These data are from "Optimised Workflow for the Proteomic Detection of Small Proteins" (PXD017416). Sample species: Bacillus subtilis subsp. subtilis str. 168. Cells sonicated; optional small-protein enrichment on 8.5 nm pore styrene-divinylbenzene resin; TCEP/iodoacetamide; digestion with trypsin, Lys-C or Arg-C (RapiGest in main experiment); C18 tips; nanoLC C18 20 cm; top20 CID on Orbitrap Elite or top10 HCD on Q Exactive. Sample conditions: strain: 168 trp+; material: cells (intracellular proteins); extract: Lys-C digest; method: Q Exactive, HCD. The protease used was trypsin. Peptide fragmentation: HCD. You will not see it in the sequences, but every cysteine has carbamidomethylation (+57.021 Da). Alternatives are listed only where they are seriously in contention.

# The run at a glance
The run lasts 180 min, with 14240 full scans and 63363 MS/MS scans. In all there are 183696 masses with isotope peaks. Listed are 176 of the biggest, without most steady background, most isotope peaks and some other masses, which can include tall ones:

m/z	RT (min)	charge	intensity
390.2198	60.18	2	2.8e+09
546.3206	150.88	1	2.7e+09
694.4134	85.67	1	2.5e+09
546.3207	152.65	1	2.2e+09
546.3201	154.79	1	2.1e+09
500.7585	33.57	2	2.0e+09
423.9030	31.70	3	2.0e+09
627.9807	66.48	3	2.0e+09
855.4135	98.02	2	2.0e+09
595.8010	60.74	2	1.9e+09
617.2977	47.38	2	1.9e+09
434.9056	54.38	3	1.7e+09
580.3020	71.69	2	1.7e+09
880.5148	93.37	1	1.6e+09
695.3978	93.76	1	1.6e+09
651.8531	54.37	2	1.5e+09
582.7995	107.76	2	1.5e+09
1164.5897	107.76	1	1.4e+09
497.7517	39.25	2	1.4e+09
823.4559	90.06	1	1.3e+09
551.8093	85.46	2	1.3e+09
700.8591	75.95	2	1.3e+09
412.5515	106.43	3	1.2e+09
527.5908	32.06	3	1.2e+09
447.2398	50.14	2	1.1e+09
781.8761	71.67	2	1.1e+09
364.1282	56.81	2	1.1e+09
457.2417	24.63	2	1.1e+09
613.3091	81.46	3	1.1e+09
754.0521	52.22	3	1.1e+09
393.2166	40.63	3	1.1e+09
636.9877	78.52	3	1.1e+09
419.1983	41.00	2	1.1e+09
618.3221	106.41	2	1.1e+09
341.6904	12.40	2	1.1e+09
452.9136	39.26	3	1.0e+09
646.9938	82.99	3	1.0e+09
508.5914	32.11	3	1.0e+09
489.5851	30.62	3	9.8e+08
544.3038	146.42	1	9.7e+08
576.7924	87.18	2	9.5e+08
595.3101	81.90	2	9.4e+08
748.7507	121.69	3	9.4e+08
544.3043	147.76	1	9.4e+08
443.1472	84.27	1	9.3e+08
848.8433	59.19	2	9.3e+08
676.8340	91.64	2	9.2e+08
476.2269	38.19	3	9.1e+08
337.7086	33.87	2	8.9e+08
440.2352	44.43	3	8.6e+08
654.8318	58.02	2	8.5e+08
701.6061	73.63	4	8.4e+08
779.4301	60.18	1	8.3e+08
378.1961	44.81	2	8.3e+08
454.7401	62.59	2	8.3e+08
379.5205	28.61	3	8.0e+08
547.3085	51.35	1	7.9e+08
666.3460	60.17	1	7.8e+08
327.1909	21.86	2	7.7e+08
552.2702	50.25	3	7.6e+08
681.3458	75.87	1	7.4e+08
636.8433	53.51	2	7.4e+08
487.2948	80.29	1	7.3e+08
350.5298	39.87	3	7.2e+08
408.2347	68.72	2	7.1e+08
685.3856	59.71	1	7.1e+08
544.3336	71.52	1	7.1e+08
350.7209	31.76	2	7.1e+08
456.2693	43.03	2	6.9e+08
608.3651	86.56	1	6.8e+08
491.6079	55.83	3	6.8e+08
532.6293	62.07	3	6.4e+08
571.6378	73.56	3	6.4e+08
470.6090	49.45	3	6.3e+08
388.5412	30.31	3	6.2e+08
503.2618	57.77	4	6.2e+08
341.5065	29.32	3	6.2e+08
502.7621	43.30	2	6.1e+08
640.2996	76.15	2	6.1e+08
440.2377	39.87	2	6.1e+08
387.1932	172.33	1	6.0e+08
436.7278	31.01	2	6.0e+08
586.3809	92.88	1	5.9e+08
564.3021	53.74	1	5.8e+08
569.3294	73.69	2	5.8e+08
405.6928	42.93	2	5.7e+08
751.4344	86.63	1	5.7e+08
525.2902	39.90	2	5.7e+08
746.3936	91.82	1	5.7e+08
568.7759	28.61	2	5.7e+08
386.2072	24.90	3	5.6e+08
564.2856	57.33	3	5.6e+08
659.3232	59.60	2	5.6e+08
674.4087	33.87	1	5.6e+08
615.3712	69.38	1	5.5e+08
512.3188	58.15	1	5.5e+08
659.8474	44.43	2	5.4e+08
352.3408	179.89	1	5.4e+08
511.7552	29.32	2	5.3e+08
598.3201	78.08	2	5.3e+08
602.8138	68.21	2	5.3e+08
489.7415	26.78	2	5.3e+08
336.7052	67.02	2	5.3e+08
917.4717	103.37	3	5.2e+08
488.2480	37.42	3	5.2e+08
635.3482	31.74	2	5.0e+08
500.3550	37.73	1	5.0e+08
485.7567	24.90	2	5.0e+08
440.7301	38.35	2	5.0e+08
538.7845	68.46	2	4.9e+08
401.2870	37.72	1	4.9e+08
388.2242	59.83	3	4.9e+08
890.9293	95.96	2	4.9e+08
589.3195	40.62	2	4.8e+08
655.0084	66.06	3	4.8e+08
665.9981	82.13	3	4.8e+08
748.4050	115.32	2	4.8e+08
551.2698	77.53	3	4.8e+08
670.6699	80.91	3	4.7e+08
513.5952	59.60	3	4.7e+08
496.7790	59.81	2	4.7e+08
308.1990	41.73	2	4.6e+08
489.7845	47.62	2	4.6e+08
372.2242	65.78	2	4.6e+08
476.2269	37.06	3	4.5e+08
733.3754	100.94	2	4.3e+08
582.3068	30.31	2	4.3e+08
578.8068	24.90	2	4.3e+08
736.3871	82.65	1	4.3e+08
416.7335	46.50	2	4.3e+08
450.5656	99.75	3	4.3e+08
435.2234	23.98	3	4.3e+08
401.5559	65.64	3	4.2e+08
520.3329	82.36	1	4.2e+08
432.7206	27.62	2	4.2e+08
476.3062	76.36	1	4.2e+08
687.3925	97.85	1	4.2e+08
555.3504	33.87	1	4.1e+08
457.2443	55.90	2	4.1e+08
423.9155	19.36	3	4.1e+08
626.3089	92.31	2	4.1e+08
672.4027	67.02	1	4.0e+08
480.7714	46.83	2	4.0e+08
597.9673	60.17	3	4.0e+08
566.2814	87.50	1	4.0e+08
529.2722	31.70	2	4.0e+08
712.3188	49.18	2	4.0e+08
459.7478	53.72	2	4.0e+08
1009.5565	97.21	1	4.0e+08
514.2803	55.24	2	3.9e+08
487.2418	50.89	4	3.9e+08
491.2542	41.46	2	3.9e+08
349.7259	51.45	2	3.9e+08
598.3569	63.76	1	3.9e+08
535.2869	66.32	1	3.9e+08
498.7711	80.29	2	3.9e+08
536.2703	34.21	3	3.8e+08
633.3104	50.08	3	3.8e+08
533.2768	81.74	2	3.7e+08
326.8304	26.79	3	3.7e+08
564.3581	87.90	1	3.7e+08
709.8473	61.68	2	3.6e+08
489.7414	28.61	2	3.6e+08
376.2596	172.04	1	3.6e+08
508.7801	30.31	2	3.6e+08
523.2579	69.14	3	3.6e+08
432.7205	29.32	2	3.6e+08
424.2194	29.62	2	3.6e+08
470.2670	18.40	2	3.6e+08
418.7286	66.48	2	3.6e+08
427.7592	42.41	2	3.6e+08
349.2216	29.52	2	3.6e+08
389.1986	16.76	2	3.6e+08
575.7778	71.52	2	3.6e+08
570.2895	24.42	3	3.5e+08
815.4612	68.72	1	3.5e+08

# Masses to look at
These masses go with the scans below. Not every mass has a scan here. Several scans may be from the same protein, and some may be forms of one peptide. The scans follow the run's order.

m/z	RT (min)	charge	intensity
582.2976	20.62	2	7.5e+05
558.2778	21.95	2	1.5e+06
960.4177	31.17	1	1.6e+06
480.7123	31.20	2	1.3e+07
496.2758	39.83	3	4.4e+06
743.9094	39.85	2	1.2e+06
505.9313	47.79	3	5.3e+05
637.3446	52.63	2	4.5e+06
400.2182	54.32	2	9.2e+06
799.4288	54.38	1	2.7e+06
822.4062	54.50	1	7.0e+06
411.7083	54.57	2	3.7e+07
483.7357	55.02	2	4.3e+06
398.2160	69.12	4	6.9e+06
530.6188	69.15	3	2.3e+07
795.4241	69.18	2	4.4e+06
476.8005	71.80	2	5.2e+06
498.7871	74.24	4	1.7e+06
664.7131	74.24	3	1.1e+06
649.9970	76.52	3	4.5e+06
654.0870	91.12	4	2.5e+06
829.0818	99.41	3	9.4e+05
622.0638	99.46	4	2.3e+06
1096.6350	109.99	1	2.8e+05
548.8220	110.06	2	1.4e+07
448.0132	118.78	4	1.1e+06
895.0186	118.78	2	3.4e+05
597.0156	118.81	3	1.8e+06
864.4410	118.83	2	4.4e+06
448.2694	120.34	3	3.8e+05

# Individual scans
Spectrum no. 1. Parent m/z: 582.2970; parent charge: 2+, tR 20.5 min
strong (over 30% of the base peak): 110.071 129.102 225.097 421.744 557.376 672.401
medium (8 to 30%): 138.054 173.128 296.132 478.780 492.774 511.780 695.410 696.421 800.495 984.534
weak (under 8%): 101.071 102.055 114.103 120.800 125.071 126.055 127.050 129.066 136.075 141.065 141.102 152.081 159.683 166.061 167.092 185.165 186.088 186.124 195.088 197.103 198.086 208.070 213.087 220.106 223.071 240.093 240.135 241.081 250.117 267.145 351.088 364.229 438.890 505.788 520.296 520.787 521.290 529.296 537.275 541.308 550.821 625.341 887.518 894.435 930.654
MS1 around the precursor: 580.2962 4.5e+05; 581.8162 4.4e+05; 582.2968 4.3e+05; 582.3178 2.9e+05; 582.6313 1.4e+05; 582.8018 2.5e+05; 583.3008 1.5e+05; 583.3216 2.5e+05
Sequence: unknown

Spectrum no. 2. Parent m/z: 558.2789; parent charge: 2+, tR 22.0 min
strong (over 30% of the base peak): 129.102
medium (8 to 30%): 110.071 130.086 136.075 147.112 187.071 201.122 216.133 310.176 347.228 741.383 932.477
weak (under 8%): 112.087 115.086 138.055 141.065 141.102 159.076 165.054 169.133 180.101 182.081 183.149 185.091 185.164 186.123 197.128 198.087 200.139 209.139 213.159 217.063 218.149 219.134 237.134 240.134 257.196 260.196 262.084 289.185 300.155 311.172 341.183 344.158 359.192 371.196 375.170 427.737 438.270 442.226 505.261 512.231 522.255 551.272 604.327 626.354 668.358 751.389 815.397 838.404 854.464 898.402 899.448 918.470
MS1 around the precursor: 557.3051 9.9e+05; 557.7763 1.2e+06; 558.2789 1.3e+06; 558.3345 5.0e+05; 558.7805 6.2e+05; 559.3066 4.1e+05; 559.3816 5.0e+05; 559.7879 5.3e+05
Sequence: M(ox)NIHVTDAAK (99%)
From: Uncharacterized protein YqkB (yqkB, P54565)
What each peak is:
147.112 → y1
218.149 → y2
289.185 → y3
505.261 → y5
604.327 → y6
741.383 → y7
371.196 → y7++
854.464 → y8
427.737 → y8++
262.084 → b2
375.170 → b3
512.231 → b4
898.402 → b8
129.102 → y1-H2O
130.086 → y1-NH3
200.139 → y2-H2O
201.122 → y2-NH3
198.087 → b2-CH4SO
311.172 → b3-CH4SO
110.071 → immonium H

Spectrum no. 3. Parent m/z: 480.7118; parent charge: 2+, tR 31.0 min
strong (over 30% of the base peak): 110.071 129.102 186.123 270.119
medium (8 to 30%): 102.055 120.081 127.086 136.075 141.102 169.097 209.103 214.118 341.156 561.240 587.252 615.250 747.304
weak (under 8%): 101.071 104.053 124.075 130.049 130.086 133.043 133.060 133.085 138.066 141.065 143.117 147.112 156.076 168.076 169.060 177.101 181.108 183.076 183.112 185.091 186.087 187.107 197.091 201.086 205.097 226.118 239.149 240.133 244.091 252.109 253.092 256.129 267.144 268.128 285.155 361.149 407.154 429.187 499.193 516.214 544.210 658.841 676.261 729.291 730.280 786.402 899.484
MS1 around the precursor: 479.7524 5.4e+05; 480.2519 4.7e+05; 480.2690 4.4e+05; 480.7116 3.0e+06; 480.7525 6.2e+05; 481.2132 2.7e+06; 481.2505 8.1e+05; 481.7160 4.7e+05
Sequence: NVADGYAHN (99%)
From: Large ribosomal subunit protein bL9 (rplI, P37437)
What each peak is:
133.060 → y1
270.119 → y2
341.156 → y3
561.240 → y5
676.261 → y6
747.304 → y7
214.118 → b2
285.155 → b3
252.109 → y2-H2O
253.092 → y2-NH3
544.210 → y5-NH3
729.291 → y7-H2O
730.280 → y7-NH3
197.091 → b2-NH3
267.144 → b3-H2O
268.128 → b3-NH3
186.123 → a2
181.108 → int AH-CO
209.103 → int AH
244.091 → int ADG
407.154 → int ADGY
429.187 → int GYAH
110.071 → immonium H
136.075 → immonium Y

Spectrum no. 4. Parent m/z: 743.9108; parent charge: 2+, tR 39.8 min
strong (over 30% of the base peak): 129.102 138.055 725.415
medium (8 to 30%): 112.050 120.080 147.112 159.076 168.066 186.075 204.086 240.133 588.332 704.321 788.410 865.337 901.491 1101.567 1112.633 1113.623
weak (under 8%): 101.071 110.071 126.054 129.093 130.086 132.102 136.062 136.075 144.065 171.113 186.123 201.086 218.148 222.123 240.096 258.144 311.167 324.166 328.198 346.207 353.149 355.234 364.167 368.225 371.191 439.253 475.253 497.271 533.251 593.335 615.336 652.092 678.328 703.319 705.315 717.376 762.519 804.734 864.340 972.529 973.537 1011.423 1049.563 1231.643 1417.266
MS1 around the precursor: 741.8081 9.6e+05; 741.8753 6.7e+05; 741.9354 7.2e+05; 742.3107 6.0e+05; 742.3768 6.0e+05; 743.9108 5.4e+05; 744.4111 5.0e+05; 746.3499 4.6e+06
Sequence: EKKEAIAELEQAK (99%)
From: Large ribosomal subunit protein bL9 (rplI, P37437)
What each peak is:
147.112 → y1
218.148 → y2
346.207 → y3
475.253 → y4
588.332 → y5
717.376 → y6
788.410 → y7
901.491 → y8
972.529 → y9
1101.567 → y10
615.336 → y11++
258.144 → b2
129.102 → y1-H2O
130.086 → y1-NH3
328.198 → y3-H2O
240.133 → b2-H2O
368.225 → b3-H2O
497.271 → b4-H2O
371.191 → int LEQ
101.071 → immonium Q
973.537 → y9 iso1

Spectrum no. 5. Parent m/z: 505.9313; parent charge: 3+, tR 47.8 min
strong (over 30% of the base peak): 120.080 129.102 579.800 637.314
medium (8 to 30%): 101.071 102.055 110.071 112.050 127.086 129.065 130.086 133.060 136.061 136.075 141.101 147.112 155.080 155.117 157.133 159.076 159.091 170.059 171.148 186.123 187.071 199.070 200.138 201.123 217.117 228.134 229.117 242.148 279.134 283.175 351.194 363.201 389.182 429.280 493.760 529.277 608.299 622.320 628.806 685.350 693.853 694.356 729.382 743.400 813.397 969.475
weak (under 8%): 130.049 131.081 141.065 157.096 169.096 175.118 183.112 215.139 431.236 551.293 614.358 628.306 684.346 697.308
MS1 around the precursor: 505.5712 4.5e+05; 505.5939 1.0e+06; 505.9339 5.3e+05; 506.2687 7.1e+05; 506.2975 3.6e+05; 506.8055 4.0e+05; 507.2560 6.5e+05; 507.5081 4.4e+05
Sequence: GALDTAGVENRAQGR as its M+1 isotope (90%)
What each peak is:
175.118 → y1
431.236 → y4
351.194 → y6++
493.760 → y9++
529.277 → y10++
579.800 → y11++
637.314 → y12++
693.853 → y13++
729.382 → y14++
129.065 → b2
242.148 → b3
685.350 → b8
684.346 → y6-NH3
813.397 → y7-NH3
969.475 → y9-NH3
628.306 → y12-H2O++
628.806 → y12-NH3++
101.071 → a2
228.134 → int AGV
102.055 → immonium E
694.356 → y13++ iso1

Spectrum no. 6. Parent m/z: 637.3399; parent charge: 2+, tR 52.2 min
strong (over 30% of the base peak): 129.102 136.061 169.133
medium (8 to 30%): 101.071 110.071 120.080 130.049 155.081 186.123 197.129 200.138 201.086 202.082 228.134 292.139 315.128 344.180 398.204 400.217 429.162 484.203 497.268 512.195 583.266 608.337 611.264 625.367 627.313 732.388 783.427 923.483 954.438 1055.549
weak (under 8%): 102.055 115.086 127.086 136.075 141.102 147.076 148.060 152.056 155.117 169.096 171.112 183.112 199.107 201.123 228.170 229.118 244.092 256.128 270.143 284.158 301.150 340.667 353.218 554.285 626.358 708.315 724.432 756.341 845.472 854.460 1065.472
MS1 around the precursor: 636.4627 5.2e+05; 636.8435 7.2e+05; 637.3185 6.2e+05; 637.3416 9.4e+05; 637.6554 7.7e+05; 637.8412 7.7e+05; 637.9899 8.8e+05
Sequence: KGLAVEANASNIS (60%)
From: Large ribosomal subunit protein bL9 (rplI, P37437), if the peptide is right
What each peak is:
186.123 → b2
783.427 → b8
854.460 → b9
1055.549 → b11
201.123 → y2-H2O
169.096 → b2-NH3
353.218 → b4-NH3
923.483 → b10-H2O
102.055 → immonium E

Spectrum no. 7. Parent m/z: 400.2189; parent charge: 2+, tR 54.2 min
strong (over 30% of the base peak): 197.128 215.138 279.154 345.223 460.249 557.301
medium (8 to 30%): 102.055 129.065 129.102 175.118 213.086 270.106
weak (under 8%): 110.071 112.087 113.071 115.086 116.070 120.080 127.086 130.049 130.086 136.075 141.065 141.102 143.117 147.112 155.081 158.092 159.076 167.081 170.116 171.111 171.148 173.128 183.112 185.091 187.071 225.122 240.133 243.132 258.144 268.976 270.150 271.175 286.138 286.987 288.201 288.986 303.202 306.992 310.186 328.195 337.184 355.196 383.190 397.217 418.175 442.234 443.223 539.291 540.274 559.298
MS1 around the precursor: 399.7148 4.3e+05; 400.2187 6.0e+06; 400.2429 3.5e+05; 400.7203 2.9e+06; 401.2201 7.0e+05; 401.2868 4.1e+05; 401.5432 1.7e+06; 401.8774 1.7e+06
Sequence: ELPDGIR (99%)
From: Large ribosomal subunit protein bL9 (rplI, P37437)
What each peak is:
175.118 → y1
288.201 → y2
345.223 → y3
460.249 → y4
557.301 → y5
279.154 → y5++
243.132 → b2
158.092 → y1-NH3
271.175 → y2-NH3
328.195 → y3-NH3
442.234 → y4-H2O
443.223 → y4-NH3
539.291 → y5-H2O
540.274 → y5-NH3
270.150 → y5-H2O++
225.122 → b2-H2O
102.055 → a1
215.138 → a2
143.117 → int GI-CO
171.111 → int GI
185.091 → int PD-CO
213.086 → int PD
270.106 → int PDG
286.138 → int DGI
383.190 → int LPDG
112.087 → immonium R-NH3

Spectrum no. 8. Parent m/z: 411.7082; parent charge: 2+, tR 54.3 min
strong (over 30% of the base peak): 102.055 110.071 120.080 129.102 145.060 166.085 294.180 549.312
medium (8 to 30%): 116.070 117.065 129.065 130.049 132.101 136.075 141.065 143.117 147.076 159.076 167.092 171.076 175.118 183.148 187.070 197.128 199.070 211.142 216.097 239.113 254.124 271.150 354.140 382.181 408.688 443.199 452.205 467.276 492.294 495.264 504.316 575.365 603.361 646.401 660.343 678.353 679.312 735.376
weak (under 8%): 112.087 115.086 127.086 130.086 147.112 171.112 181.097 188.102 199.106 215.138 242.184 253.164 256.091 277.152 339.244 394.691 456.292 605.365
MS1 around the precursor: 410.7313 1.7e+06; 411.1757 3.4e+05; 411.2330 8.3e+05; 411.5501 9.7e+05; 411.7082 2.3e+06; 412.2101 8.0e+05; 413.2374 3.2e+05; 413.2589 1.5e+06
Sequence: SGEGGRLF (99%)
From: Large ribosomal subunit protein bL9 (rplI, P37437)
What each peak is:
166.085 → y1
492.294 → y4
549.312 → y5
678.353 → y6
735.376 → y7
145.060 → b2
660.343 → y6-H2O
256.091 → b3-H2O
117.065 → a2
271.150 → int GGR
102.055 → immonium E
112.087 → immonium R-NH3
120.080 → immonium F

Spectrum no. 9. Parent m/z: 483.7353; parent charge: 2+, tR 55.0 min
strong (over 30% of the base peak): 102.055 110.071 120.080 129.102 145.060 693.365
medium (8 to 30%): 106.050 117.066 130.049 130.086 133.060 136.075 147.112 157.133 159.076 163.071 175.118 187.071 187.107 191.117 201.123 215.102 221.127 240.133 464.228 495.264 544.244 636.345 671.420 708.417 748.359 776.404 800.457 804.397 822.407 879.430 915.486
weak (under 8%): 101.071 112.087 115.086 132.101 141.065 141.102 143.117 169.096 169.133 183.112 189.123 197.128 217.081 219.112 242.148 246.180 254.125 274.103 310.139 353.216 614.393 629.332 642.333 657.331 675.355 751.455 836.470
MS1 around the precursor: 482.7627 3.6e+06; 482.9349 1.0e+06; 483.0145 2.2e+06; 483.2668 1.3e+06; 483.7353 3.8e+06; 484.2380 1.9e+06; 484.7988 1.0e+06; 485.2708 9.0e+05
Compared with scan 8, the neutral mass is about 144.05 Da heavier. Shared peaks include scan 8's b2. Shifted by that mass: that scan's y1 to 310.139 (y3 here), y4 to 636.345 (y6 here), y5 to 693.365 (y7 here), y6 to 822.407 (y8 here), y7 to 879.430 (y9 here).
Sequence: SGEGGRLFGS (99%)
From: Large ribosomal subunit protein bL9 (rplI, P37437)
What each peak is:
106.050 → y1
163.071 → y2
310.139 → y3
636.345 → y6
693.365 → y7
822.407 → y8
879.430 → y9
145.060 → b2
274.103 → b3
544.244 → b6
657.331 → b7
804.397 → b8
675.355 → y7-H2O
117.066 → a2
629.332 → a7
776.404 → a8
102.055 → immonium E
112.087 → immonium R-NH3
120.080 → immonium F

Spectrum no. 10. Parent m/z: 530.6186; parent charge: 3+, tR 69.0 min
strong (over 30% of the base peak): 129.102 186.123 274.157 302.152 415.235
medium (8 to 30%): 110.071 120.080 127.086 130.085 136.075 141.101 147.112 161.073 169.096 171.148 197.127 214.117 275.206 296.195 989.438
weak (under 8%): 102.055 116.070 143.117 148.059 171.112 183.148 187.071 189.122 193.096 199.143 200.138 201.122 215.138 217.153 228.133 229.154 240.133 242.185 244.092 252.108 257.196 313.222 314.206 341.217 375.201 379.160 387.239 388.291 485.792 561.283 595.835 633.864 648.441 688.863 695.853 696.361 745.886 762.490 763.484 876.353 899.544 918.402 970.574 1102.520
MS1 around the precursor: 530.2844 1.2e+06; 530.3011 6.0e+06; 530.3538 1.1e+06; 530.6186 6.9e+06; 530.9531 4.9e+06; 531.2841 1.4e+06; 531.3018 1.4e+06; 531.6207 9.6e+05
Compared with scan 3, the neutral mass is about 629.42 Da heavier. Shared peaks include that scan's b2. Shifted by that mass: scan 3's y1 to 762.490 (y6 here), y2 to 899.544 (y7 here), y3 to 970.574 (y8 here).
Sequence: NVADGYAHNFLIKK (99%)
From: Large ribosomal subunit protein bL9 (rplI, P37437)
What each peak is:
147.112 → y1
275.206 → y2
388.291 → y3
648.441 → y5
762.490 → y6
899.544 → y7
970.574 → y8
485.792 → y8++
595.835 → y10++
688.863 → y12++
214.117 → b2
129.102 → y1-H2O
130.085 → y1-NH3
257.196 → y2-H2O
186.123 → a2
244.092 → int ADG
375.201 → int NFL
110.071 → immonium H
120.080 → immonium F
136.075 → immonium Y

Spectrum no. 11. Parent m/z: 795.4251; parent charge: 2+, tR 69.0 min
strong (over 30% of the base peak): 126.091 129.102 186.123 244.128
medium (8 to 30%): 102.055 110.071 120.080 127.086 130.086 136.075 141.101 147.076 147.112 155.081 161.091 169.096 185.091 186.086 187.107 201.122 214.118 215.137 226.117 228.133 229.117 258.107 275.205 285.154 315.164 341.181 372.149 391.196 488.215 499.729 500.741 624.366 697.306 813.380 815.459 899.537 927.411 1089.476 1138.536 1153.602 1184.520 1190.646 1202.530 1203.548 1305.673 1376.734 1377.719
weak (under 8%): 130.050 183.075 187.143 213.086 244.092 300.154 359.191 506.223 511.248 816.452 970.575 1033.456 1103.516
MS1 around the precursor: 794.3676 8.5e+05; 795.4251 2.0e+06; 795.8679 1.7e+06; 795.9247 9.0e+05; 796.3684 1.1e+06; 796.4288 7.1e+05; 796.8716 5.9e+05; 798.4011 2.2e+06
Same neutral mass as scan 10, at another charge and at about the same time. Shared peaks include scan 10's b2, y1, y2, y7 and y8.
Sequence: NVADGYAHNFLIKK (99%)
From: Large ribosomal subunit protein bL9 (rplI, P37437)
What each peak is:
147.112 → y1
275.205 → y2
899.537 → y7
970.575 → y8
1190.646 → y10
1305.673 → y11
1376.734 → y12
214.118 → b2
285.154 → b3
1089.476 → b10
1202.530 → b11
129.102 → y1-H2O
130.086 → y1-NH3
1184.520 → b11-H2O
186.123 → a2
244.092 → int ADG
110.071 → immonium H
120.080 → immonium F
136.075 → immonium Y

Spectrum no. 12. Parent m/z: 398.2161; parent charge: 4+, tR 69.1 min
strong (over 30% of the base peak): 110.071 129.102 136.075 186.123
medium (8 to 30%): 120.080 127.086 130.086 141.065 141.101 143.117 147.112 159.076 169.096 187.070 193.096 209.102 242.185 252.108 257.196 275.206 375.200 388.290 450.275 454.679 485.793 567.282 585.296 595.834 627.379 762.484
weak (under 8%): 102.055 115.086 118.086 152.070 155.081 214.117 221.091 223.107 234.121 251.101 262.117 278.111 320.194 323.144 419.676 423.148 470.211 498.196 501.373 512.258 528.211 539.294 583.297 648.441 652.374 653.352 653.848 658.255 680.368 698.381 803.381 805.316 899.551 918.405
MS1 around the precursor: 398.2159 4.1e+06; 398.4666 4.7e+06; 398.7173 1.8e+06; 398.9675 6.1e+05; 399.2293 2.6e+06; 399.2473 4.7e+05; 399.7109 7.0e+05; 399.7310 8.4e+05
The same neutral mass as scan 11, at another charge and at about the same time. Shared peaks include that scan's b2, y1 and y2.
Sequence: NVADGYAHNFLIKK (99%)
From: Large ribosomal subunit protein bL9 (rplI, P37437)
What each peak is:
147.112 → y1
275.206 → y2
388.290 → y3
501.373 → y4
648.441 → y5
762.484 → y6
450.275 → y7++
485.793 → y8++
595.834 → y10++
653.352 → y11++
214.117 → b2
129.102 → y1-H2O
130.086 → y1-NH3
257.196 → y2-H2O
186.123 → a2
323.144 → int AHN
375.200 → int NFL
470.211 → int AHNF
512.258 → int HNFL
110.071 → immonium H
120.080 → immonium F
136.075 → immonium Y

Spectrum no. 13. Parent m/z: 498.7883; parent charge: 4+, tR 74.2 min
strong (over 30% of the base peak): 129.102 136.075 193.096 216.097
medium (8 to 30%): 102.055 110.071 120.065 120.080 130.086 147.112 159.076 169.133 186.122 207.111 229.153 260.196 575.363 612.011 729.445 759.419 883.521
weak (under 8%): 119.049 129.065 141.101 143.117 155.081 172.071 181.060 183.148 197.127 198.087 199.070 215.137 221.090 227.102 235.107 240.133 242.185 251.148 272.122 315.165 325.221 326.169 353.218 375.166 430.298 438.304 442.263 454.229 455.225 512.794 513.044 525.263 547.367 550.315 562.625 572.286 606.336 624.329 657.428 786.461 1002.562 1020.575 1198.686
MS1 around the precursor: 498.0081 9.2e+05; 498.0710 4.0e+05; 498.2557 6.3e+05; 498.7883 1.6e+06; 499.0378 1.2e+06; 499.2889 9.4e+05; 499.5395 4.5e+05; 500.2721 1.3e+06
Sequence: GYTNVPVKLHPEVQAVLK (99%)
From: Large ribosomal subunit protein bL9 (rplI, P37437)
What each peak is:
147.112 → y1
260.196 → y2
430.298 → y4
657.428 → y6
786.461 → y7
883.521 → y8
442.263 → y8++
1020.575 → y9
729.445 → y13++
221.090 → b2
129.102 → y1-H2O
130.086 → y1-NH3
242.185 → y2-H2O
1002.562 → y9-H2O
193.096 → a2
315.165 → int TNV
325.221 → int PVK
326.169 → int PEV
438.304 → int PVKL
454.229 → int PEVQ
525.263 → int PEVQA
575.363 → int PVKLH
624.329 → int PEVQAV
102.055 → immonium E
110.071 → immonium H
136.075 → immonium Y

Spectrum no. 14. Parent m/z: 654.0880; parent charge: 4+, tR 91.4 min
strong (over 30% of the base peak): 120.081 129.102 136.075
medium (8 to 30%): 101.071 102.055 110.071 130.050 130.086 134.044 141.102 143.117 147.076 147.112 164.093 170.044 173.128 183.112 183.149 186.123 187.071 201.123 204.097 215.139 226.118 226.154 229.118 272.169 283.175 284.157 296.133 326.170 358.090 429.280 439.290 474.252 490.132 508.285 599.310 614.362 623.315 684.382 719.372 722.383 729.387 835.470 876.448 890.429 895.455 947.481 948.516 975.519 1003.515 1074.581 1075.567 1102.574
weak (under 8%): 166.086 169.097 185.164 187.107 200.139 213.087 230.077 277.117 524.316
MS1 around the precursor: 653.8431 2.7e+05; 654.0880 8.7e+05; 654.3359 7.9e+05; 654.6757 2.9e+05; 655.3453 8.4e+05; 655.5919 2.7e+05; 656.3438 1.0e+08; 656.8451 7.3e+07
Sequence: M(ox)NIHVTDAAKQALQQAFDANPGKK as its M+1 isotope (85%)
From: Uncharacterized protein YqkB (yqkB, P54565)
What each peak is:
147.112 → y1
429.280 → y4
272.169 → y5++
614.362 → y6
729.387 → y7
876.448 → y8
947.481 → y9
474.252 → y9++
1075.567 → y10
129.102 → y1-H2O
130.086 → y1-NH3
101.071 → immonium Q
110.071 → immonium H
120.081 → immonium F

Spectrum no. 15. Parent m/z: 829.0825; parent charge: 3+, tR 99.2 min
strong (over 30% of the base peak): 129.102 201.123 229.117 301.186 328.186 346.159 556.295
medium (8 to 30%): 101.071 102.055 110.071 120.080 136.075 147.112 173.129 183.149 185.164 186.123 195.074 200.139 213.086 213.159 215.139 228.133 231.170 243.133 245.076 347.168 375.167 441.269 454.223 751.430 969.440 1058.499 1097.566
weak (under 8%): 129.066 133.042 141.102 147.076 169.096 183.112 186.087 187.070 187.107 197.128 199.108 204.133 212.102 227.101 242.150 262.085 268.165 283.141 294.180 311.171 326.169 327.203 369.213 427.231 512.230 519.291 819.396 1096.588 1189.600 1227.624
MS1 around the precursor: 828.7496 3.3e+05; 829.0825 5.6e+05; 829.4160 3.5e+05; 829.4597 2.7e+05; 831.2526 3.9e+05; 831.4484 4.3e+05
Sequence: M(ox)NIHVTDAAKQALQQAFDANPGK as its M+1 isotope (90%)
From: Uncharacterized protein YqkB (yqkB, P54565)
What each peak is:
147.112 → y1
204.133 → y2
301.186 → y3
819.396 → y8
262.085 → b2
375.167 → b3
512.230 → b4
969.440 → b9
129.102 → y1-H2O
186.123 → y2-H2O
187.107 → y2-NH3
311.171 → b3-CH4SO
101.071 → immonium Q
110.071 → immonium H
120.080 → immonium F

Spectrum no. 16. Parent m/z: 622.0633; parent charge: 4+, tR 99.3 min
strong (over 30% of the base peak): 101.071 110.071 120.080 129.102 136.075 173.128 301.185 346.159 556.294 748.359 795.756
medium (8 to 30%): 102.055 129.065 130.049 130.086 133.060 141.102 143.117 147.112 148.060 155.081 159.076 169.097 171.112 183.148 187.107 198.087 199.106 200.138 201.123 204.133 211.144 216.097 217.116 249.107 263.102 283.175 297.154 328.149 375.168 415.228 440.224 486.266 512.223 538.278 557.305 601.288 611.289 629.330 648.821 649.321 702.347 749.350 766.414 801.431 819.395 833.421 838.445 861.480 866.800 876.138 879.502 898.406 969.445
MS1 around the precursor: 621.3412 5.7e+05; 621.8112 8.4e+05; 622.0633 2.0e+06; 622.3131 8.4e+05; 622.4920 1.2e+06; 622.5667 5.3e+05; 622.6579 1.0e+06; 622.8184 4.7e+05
Sequence: M(ox)NIHVTDAAKQALQQAFDANPGK as its M+1 isotope (99%)
From: Uncharacterized protein YqkB (yqkB, P54565)
What each peak is:
147.112 → y1
204.133 → y2
301.185 → y3
415.228 → y4
486.266 → y5
601.288 → y6
748.359 → y7
819.395 → y8
375.168 → b3
512.223 → b4
611.289 → b5
898.406 → b8
969.445 → b9
648.821 → b12++
833.421 → b15++
129.102 → y1-H2O
130.086 → y1-NH3
187.107 → y2-NH3
283.175 → y3-H2O
198.087 → b2-CH4SO
101.071 → immonium Q
110.071 → immonium H
120.080 → immonium F
649.321 → b12++ iso1

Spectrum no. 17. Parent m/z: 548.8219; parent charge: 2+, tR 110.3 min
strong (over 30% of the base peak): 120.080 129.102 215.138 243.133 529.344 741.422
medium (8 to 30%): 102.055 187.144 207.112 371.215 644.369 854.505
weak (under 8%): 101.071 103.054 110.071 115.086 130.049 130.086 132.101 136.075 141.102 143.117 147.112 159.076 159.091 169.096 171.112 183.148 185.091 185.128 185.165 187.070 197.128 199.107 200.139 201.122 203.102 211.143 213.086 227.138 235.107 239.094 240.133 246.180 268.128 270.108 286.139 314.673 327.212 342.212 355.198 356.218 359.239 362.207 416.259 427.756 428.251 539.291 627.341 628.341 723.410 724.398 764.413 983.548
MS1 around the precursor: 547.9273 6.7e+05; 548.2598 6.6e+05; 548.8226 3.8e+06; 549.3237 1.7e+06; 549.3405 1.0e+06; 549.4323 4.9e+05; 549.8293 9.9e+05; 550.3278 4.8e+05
Sequence: LELPDGIRAL (99%)
From: Large ribosomal subunit protein bL9 (rplI, P37437)
What each peak is:
132.101 → y1
359.239 → y3
529.344 → y5
644.369 → y6
741.422 → y7
371.215 → y7++
854.505 → y8
427.756 → y8++
983.548 → y9
243.133 → b2
356.218 → b3
185.128 → y2-H2O
342.212 → y3-NH3
627.341 → y6-NH3
723.410 → y7-H2O
724.398 → y7-NH3
362.207 → y7-H2O++
215.138 → a2
143.117 → int GI-CO
171.112 → int GI
183.148 → int LP-CO
185.091 → int PD-CO
211.143 → int LP
213.086 → int PD
270.108 → int PDG
286.139 → int DGI
327.212 → int GIR
539.291 → int PDGIR
102.055 → immonium E

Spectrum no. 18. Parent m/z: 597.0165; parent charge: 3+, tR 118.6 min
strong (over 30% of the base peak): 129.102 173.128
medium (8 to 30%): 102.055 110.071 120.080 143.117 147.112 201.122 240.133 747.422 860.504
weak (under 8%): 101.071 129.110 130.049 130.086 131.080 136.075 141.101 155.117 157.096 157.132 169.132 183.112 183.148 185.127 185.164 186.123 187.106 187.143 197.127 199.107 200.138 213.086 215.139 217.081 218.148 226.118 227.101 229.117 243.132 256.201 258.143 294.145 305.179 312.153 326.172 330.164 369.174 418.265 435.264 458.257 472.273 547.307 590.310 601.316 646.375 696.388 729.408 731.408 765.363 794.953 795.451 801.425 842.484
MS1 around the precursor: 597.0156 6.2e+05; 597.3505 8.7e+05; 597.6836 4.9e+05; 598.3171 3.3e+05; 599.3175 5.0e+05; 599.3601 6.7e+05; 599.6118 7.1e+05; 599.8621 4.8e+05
Sequence: SLKETLEKLTVELSAK (98%)
From: Large ribosomal subunit protein bL9 (rplI, P37437)
What each peak is:
147.112 → y1
218.148 → y2
305.179 → y3
418.265 → y4
547.307 → y5
646.375 → y6
747.422 → y7
860.504 → y8
794.953 → y14++
201.122 → b2
458.257 → b4
801.425 → b7
129.102 → y1-H2O
130.086 → y1-NH3
200.138 → y2-H2O
729.408 → y7-H2O
842.484 → y8-H2O
183.112 → b2-H2O
173.128 → a2
312.153 → int TVE-H2O
330.164 → int TVE
472.273 → int LKET
102.055 → immonium E
795.451 → y14++ iso1

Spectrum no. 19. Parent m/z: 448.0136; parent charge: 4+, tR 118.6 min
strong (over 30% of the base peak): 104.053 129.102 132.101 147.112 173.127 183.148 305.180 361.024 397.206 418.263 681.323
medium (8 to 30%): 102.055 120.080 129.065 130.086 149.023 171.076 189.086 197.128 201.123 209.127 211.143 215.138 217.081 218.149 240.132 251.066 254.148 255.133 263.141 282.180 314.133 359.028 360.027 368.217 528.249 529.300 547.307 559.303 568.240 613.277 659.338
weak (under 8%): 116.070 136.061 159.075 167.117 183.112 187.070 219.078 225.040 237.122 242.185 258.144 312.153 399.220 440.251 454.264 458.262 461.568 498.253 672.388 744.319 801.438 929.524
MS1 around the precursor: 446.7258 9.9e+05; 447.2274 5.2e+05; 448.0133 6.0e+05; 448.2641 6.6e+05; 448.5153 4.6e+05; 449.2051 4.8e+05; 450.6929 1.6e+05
The same neutral mass as scan 18, in a different charge state and at about the same time. Recurring here: scan 18's b2, b4, b7, y1, y2, y3, y4 and y5.
Sequence: SLKETLEKLTVELSAK (99%)
From: Large ribosomal subunit protein bL9 (rplI, P37437)
What each peak is:
147.112 → y1
218.149 → y2
305.180 → y3
418.263 → y4
547.307 → y5
201.123 → b2
458.262 → b4
559.303 → b5
672.388 → b6
801.438 → b7
929.524 → b8
129.102 → y1-H2O
130.086 → y1-NH3
529.300 → y5-H2O
183.112 → b2-H2O
440.251 → b4-H2O
173.127 → a2
102.055 → immonium E

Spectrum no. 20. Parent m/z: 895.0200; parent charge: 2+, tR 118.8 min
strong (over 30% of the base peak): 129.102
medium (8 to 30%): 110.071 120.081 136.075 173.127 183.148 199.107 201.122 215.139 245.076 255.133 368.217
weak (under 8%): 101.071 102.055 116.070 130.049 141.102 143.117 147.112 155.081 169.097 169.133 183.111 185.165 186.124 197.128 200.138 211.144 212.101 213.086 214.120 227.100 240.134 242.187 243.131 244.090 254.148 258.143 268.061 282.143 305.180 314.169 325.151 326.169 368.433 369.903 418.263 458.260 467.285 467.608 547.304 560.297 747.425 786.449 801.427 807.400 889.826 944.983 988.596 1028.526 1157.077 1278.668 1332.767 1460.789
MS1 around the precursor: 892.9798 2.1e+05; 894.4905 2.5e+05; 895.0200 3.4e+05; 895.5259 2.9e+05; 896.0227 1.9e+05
Same neutral mass as scan 19, at another charge and at about the same time. The peaks in common include that scan's b2, b4, b7, y1, y3, y4 and y5.
Sequence: SLKETLEKLTVELSAK (90%)
From: Large ribosomal subunit protein bL9 (rplI, P37437)
What each peak is:
147.112 → y1
305.180 → y3
418.263 → y4
547.304 → y5
747.425 → y7
988.596 → y9
1460.789 → y13
201.122 → b2
458.260 → b4
801.427 → b7
786.449 → b14++
129.102 → y1-H2O
200.138 → y2-H2O
183.111 → b2-H2O
173.127 → a2
102.055 → immonium E

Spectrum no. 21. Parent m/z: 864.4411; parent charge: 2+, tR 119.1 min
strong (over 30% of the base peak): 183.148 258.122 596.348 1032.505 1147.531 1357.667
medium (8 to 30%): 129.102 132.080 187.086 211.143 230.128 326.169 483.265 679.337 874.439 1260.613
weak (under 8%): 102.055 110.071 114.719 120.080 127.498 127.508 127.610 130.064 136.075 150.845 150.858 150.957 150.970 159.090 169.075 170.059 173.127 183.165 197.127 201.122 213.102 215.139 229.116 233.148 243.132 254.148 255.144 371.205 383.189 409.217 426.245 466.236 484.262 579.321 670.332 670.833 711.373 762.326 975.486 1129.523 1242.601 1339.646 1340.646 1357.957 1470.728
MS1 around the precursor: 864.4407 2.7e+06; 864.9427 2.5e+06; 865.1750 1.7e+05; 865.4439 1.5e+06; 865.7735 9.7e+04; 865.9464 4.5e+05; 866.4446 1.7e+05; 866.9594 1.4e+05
Sequence: AWIPIDGTYDLGPGPR (98%)
From: Succinate dehydrogenase iron-sulfur subunit (sdhB, P08066)
What each peak is:
426.245 → y4
483.265 → y5
596.348 → y6
711.373 → y7
874.439 → y8
975.486 → y9
1032.505 → y10
1147.531 → y11
1260.613 → y12
1357.667 → y13
679.337 → y13++
258.122 → b2
371.205 → b3
255.144 → y2-NH3
409.217 → y4-NH3
466.236 → y5-NH3
579.321 → y6-NH3
1129.523 → y11-H2O
1242.601 → y12-H2O
1339.646 → y13-H2O
1340.646 → y13-NH3
670.332 → y13-H2O++
230.128 → a2
183.148 → int IP-CO
201.122 → int ID-CO
211.143 → int IP
229.116 → int ID
326.169 → int PID
383.189 → int PIDG
136.075 → immonium Y
159.090 → immonium W
670.833 → y13-H2O++ iso1

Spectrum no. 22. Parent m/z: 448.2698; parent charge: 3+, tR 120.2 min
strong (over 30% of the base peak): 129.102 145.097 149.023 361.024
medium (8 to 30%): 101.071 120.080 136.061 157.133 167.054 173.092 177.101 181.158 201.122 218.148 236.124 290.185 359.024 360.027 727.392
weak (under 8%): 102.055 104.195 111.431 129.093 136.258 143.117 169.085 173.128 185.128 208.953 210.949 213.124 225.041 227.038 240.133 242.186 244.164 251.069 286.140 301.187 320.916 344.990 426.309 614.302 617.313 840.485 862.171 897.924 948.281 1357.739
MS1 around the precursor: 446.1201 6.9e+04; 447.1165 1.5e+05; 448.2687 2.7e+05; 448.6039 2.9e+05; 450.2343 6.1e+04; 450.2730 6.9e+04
Sequence: not identified

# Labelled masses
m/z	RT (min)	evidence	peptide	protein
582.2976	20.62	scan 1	unlabelled	-
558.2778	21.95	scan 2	M(ox)NIHVTDAAK	yqkB
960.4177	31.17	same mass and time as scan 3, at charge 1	NVADGYAHN	rplI
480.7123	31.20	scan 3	NVADGYAHN	rplI
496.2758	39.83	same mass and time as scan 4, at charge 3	EKKEAIAELEQAK	rplI
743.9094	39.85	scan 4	EKKEAIAELEQAK	rplI
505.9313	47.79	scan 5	GALDTAGVENRAQGR as its M+1 isotope	-
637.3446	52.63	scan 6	KGLAVEANASNIS (uncertain)	rplI, if the peptide is right
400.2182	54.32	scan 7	ELPDGIR	rplI
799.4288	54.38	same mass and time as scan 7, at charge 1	ELPDGIR	rplI
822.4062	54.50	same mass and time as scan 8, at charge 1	SGEGGRLF	rplI
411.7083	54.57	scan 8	SGEGGRLF	rplI
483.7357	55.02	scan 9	SGEGGRLFGS	rplI
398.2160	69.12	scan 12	NVADGYAHNFLIKK	rplI
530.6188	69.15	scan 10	NVADGYAHNFLIKK	rplI
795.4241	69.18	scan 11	NVADGYAHNFLIKK	rplI
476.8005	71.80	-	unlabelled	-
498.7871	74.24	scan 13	GYTNVPVKLHPEVQAVLK	rplI
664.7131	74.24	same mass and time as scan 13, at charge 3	GYTNVPVKLHPEVQAVLK	rplI
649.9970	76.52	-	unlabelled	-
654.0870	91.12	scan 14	M(ox)NIHVTDAAKQALQQAFDANPGKK as its M+1 isotope	yqkB
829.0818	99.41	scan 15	M(ox)NIHVTDAAKQALQQAFDANPGK as its M+1 isotope	yqkB
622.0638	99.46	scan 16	M(ox)NIHVTDAAKQALQQAFDANPGK as its M+1 isotope	yqkB
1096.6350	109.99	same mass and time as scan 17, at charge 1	LELPDGIRAL	rplI
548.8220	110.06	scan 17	LELPDGIRAL	rplI
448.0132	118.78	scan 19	SLKETLEKLTVELSAK	rplI
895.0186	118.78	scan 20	SLKETLEKLTVELSAK	rplI
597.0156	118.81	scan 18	SLKETLEKLTVELSAK	rplI
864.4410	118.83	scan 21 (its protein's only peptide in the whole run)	AWIPIDGTYDLGPGPR	sdhB (rests on one peptide)
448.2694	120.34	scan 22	unlabelled	-

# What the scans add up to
- Scans 2, 14, 15 and 16: 3 peptides of Uncharacterized protein YqkB (yqkB, P54565). These scans cover residues 1-24 of its 107 residues.
- Scans 3, 4, 7, 8, 9, 10, 11, 12, 13, 17, 18, 19 and 20: 9 peptides of Large ribosomal subunit protein bL9 (rplI, P37437). These scans cover residues 20-33, 54-92 and 115-142 of its 149 residues. Scan 6 may belong here too.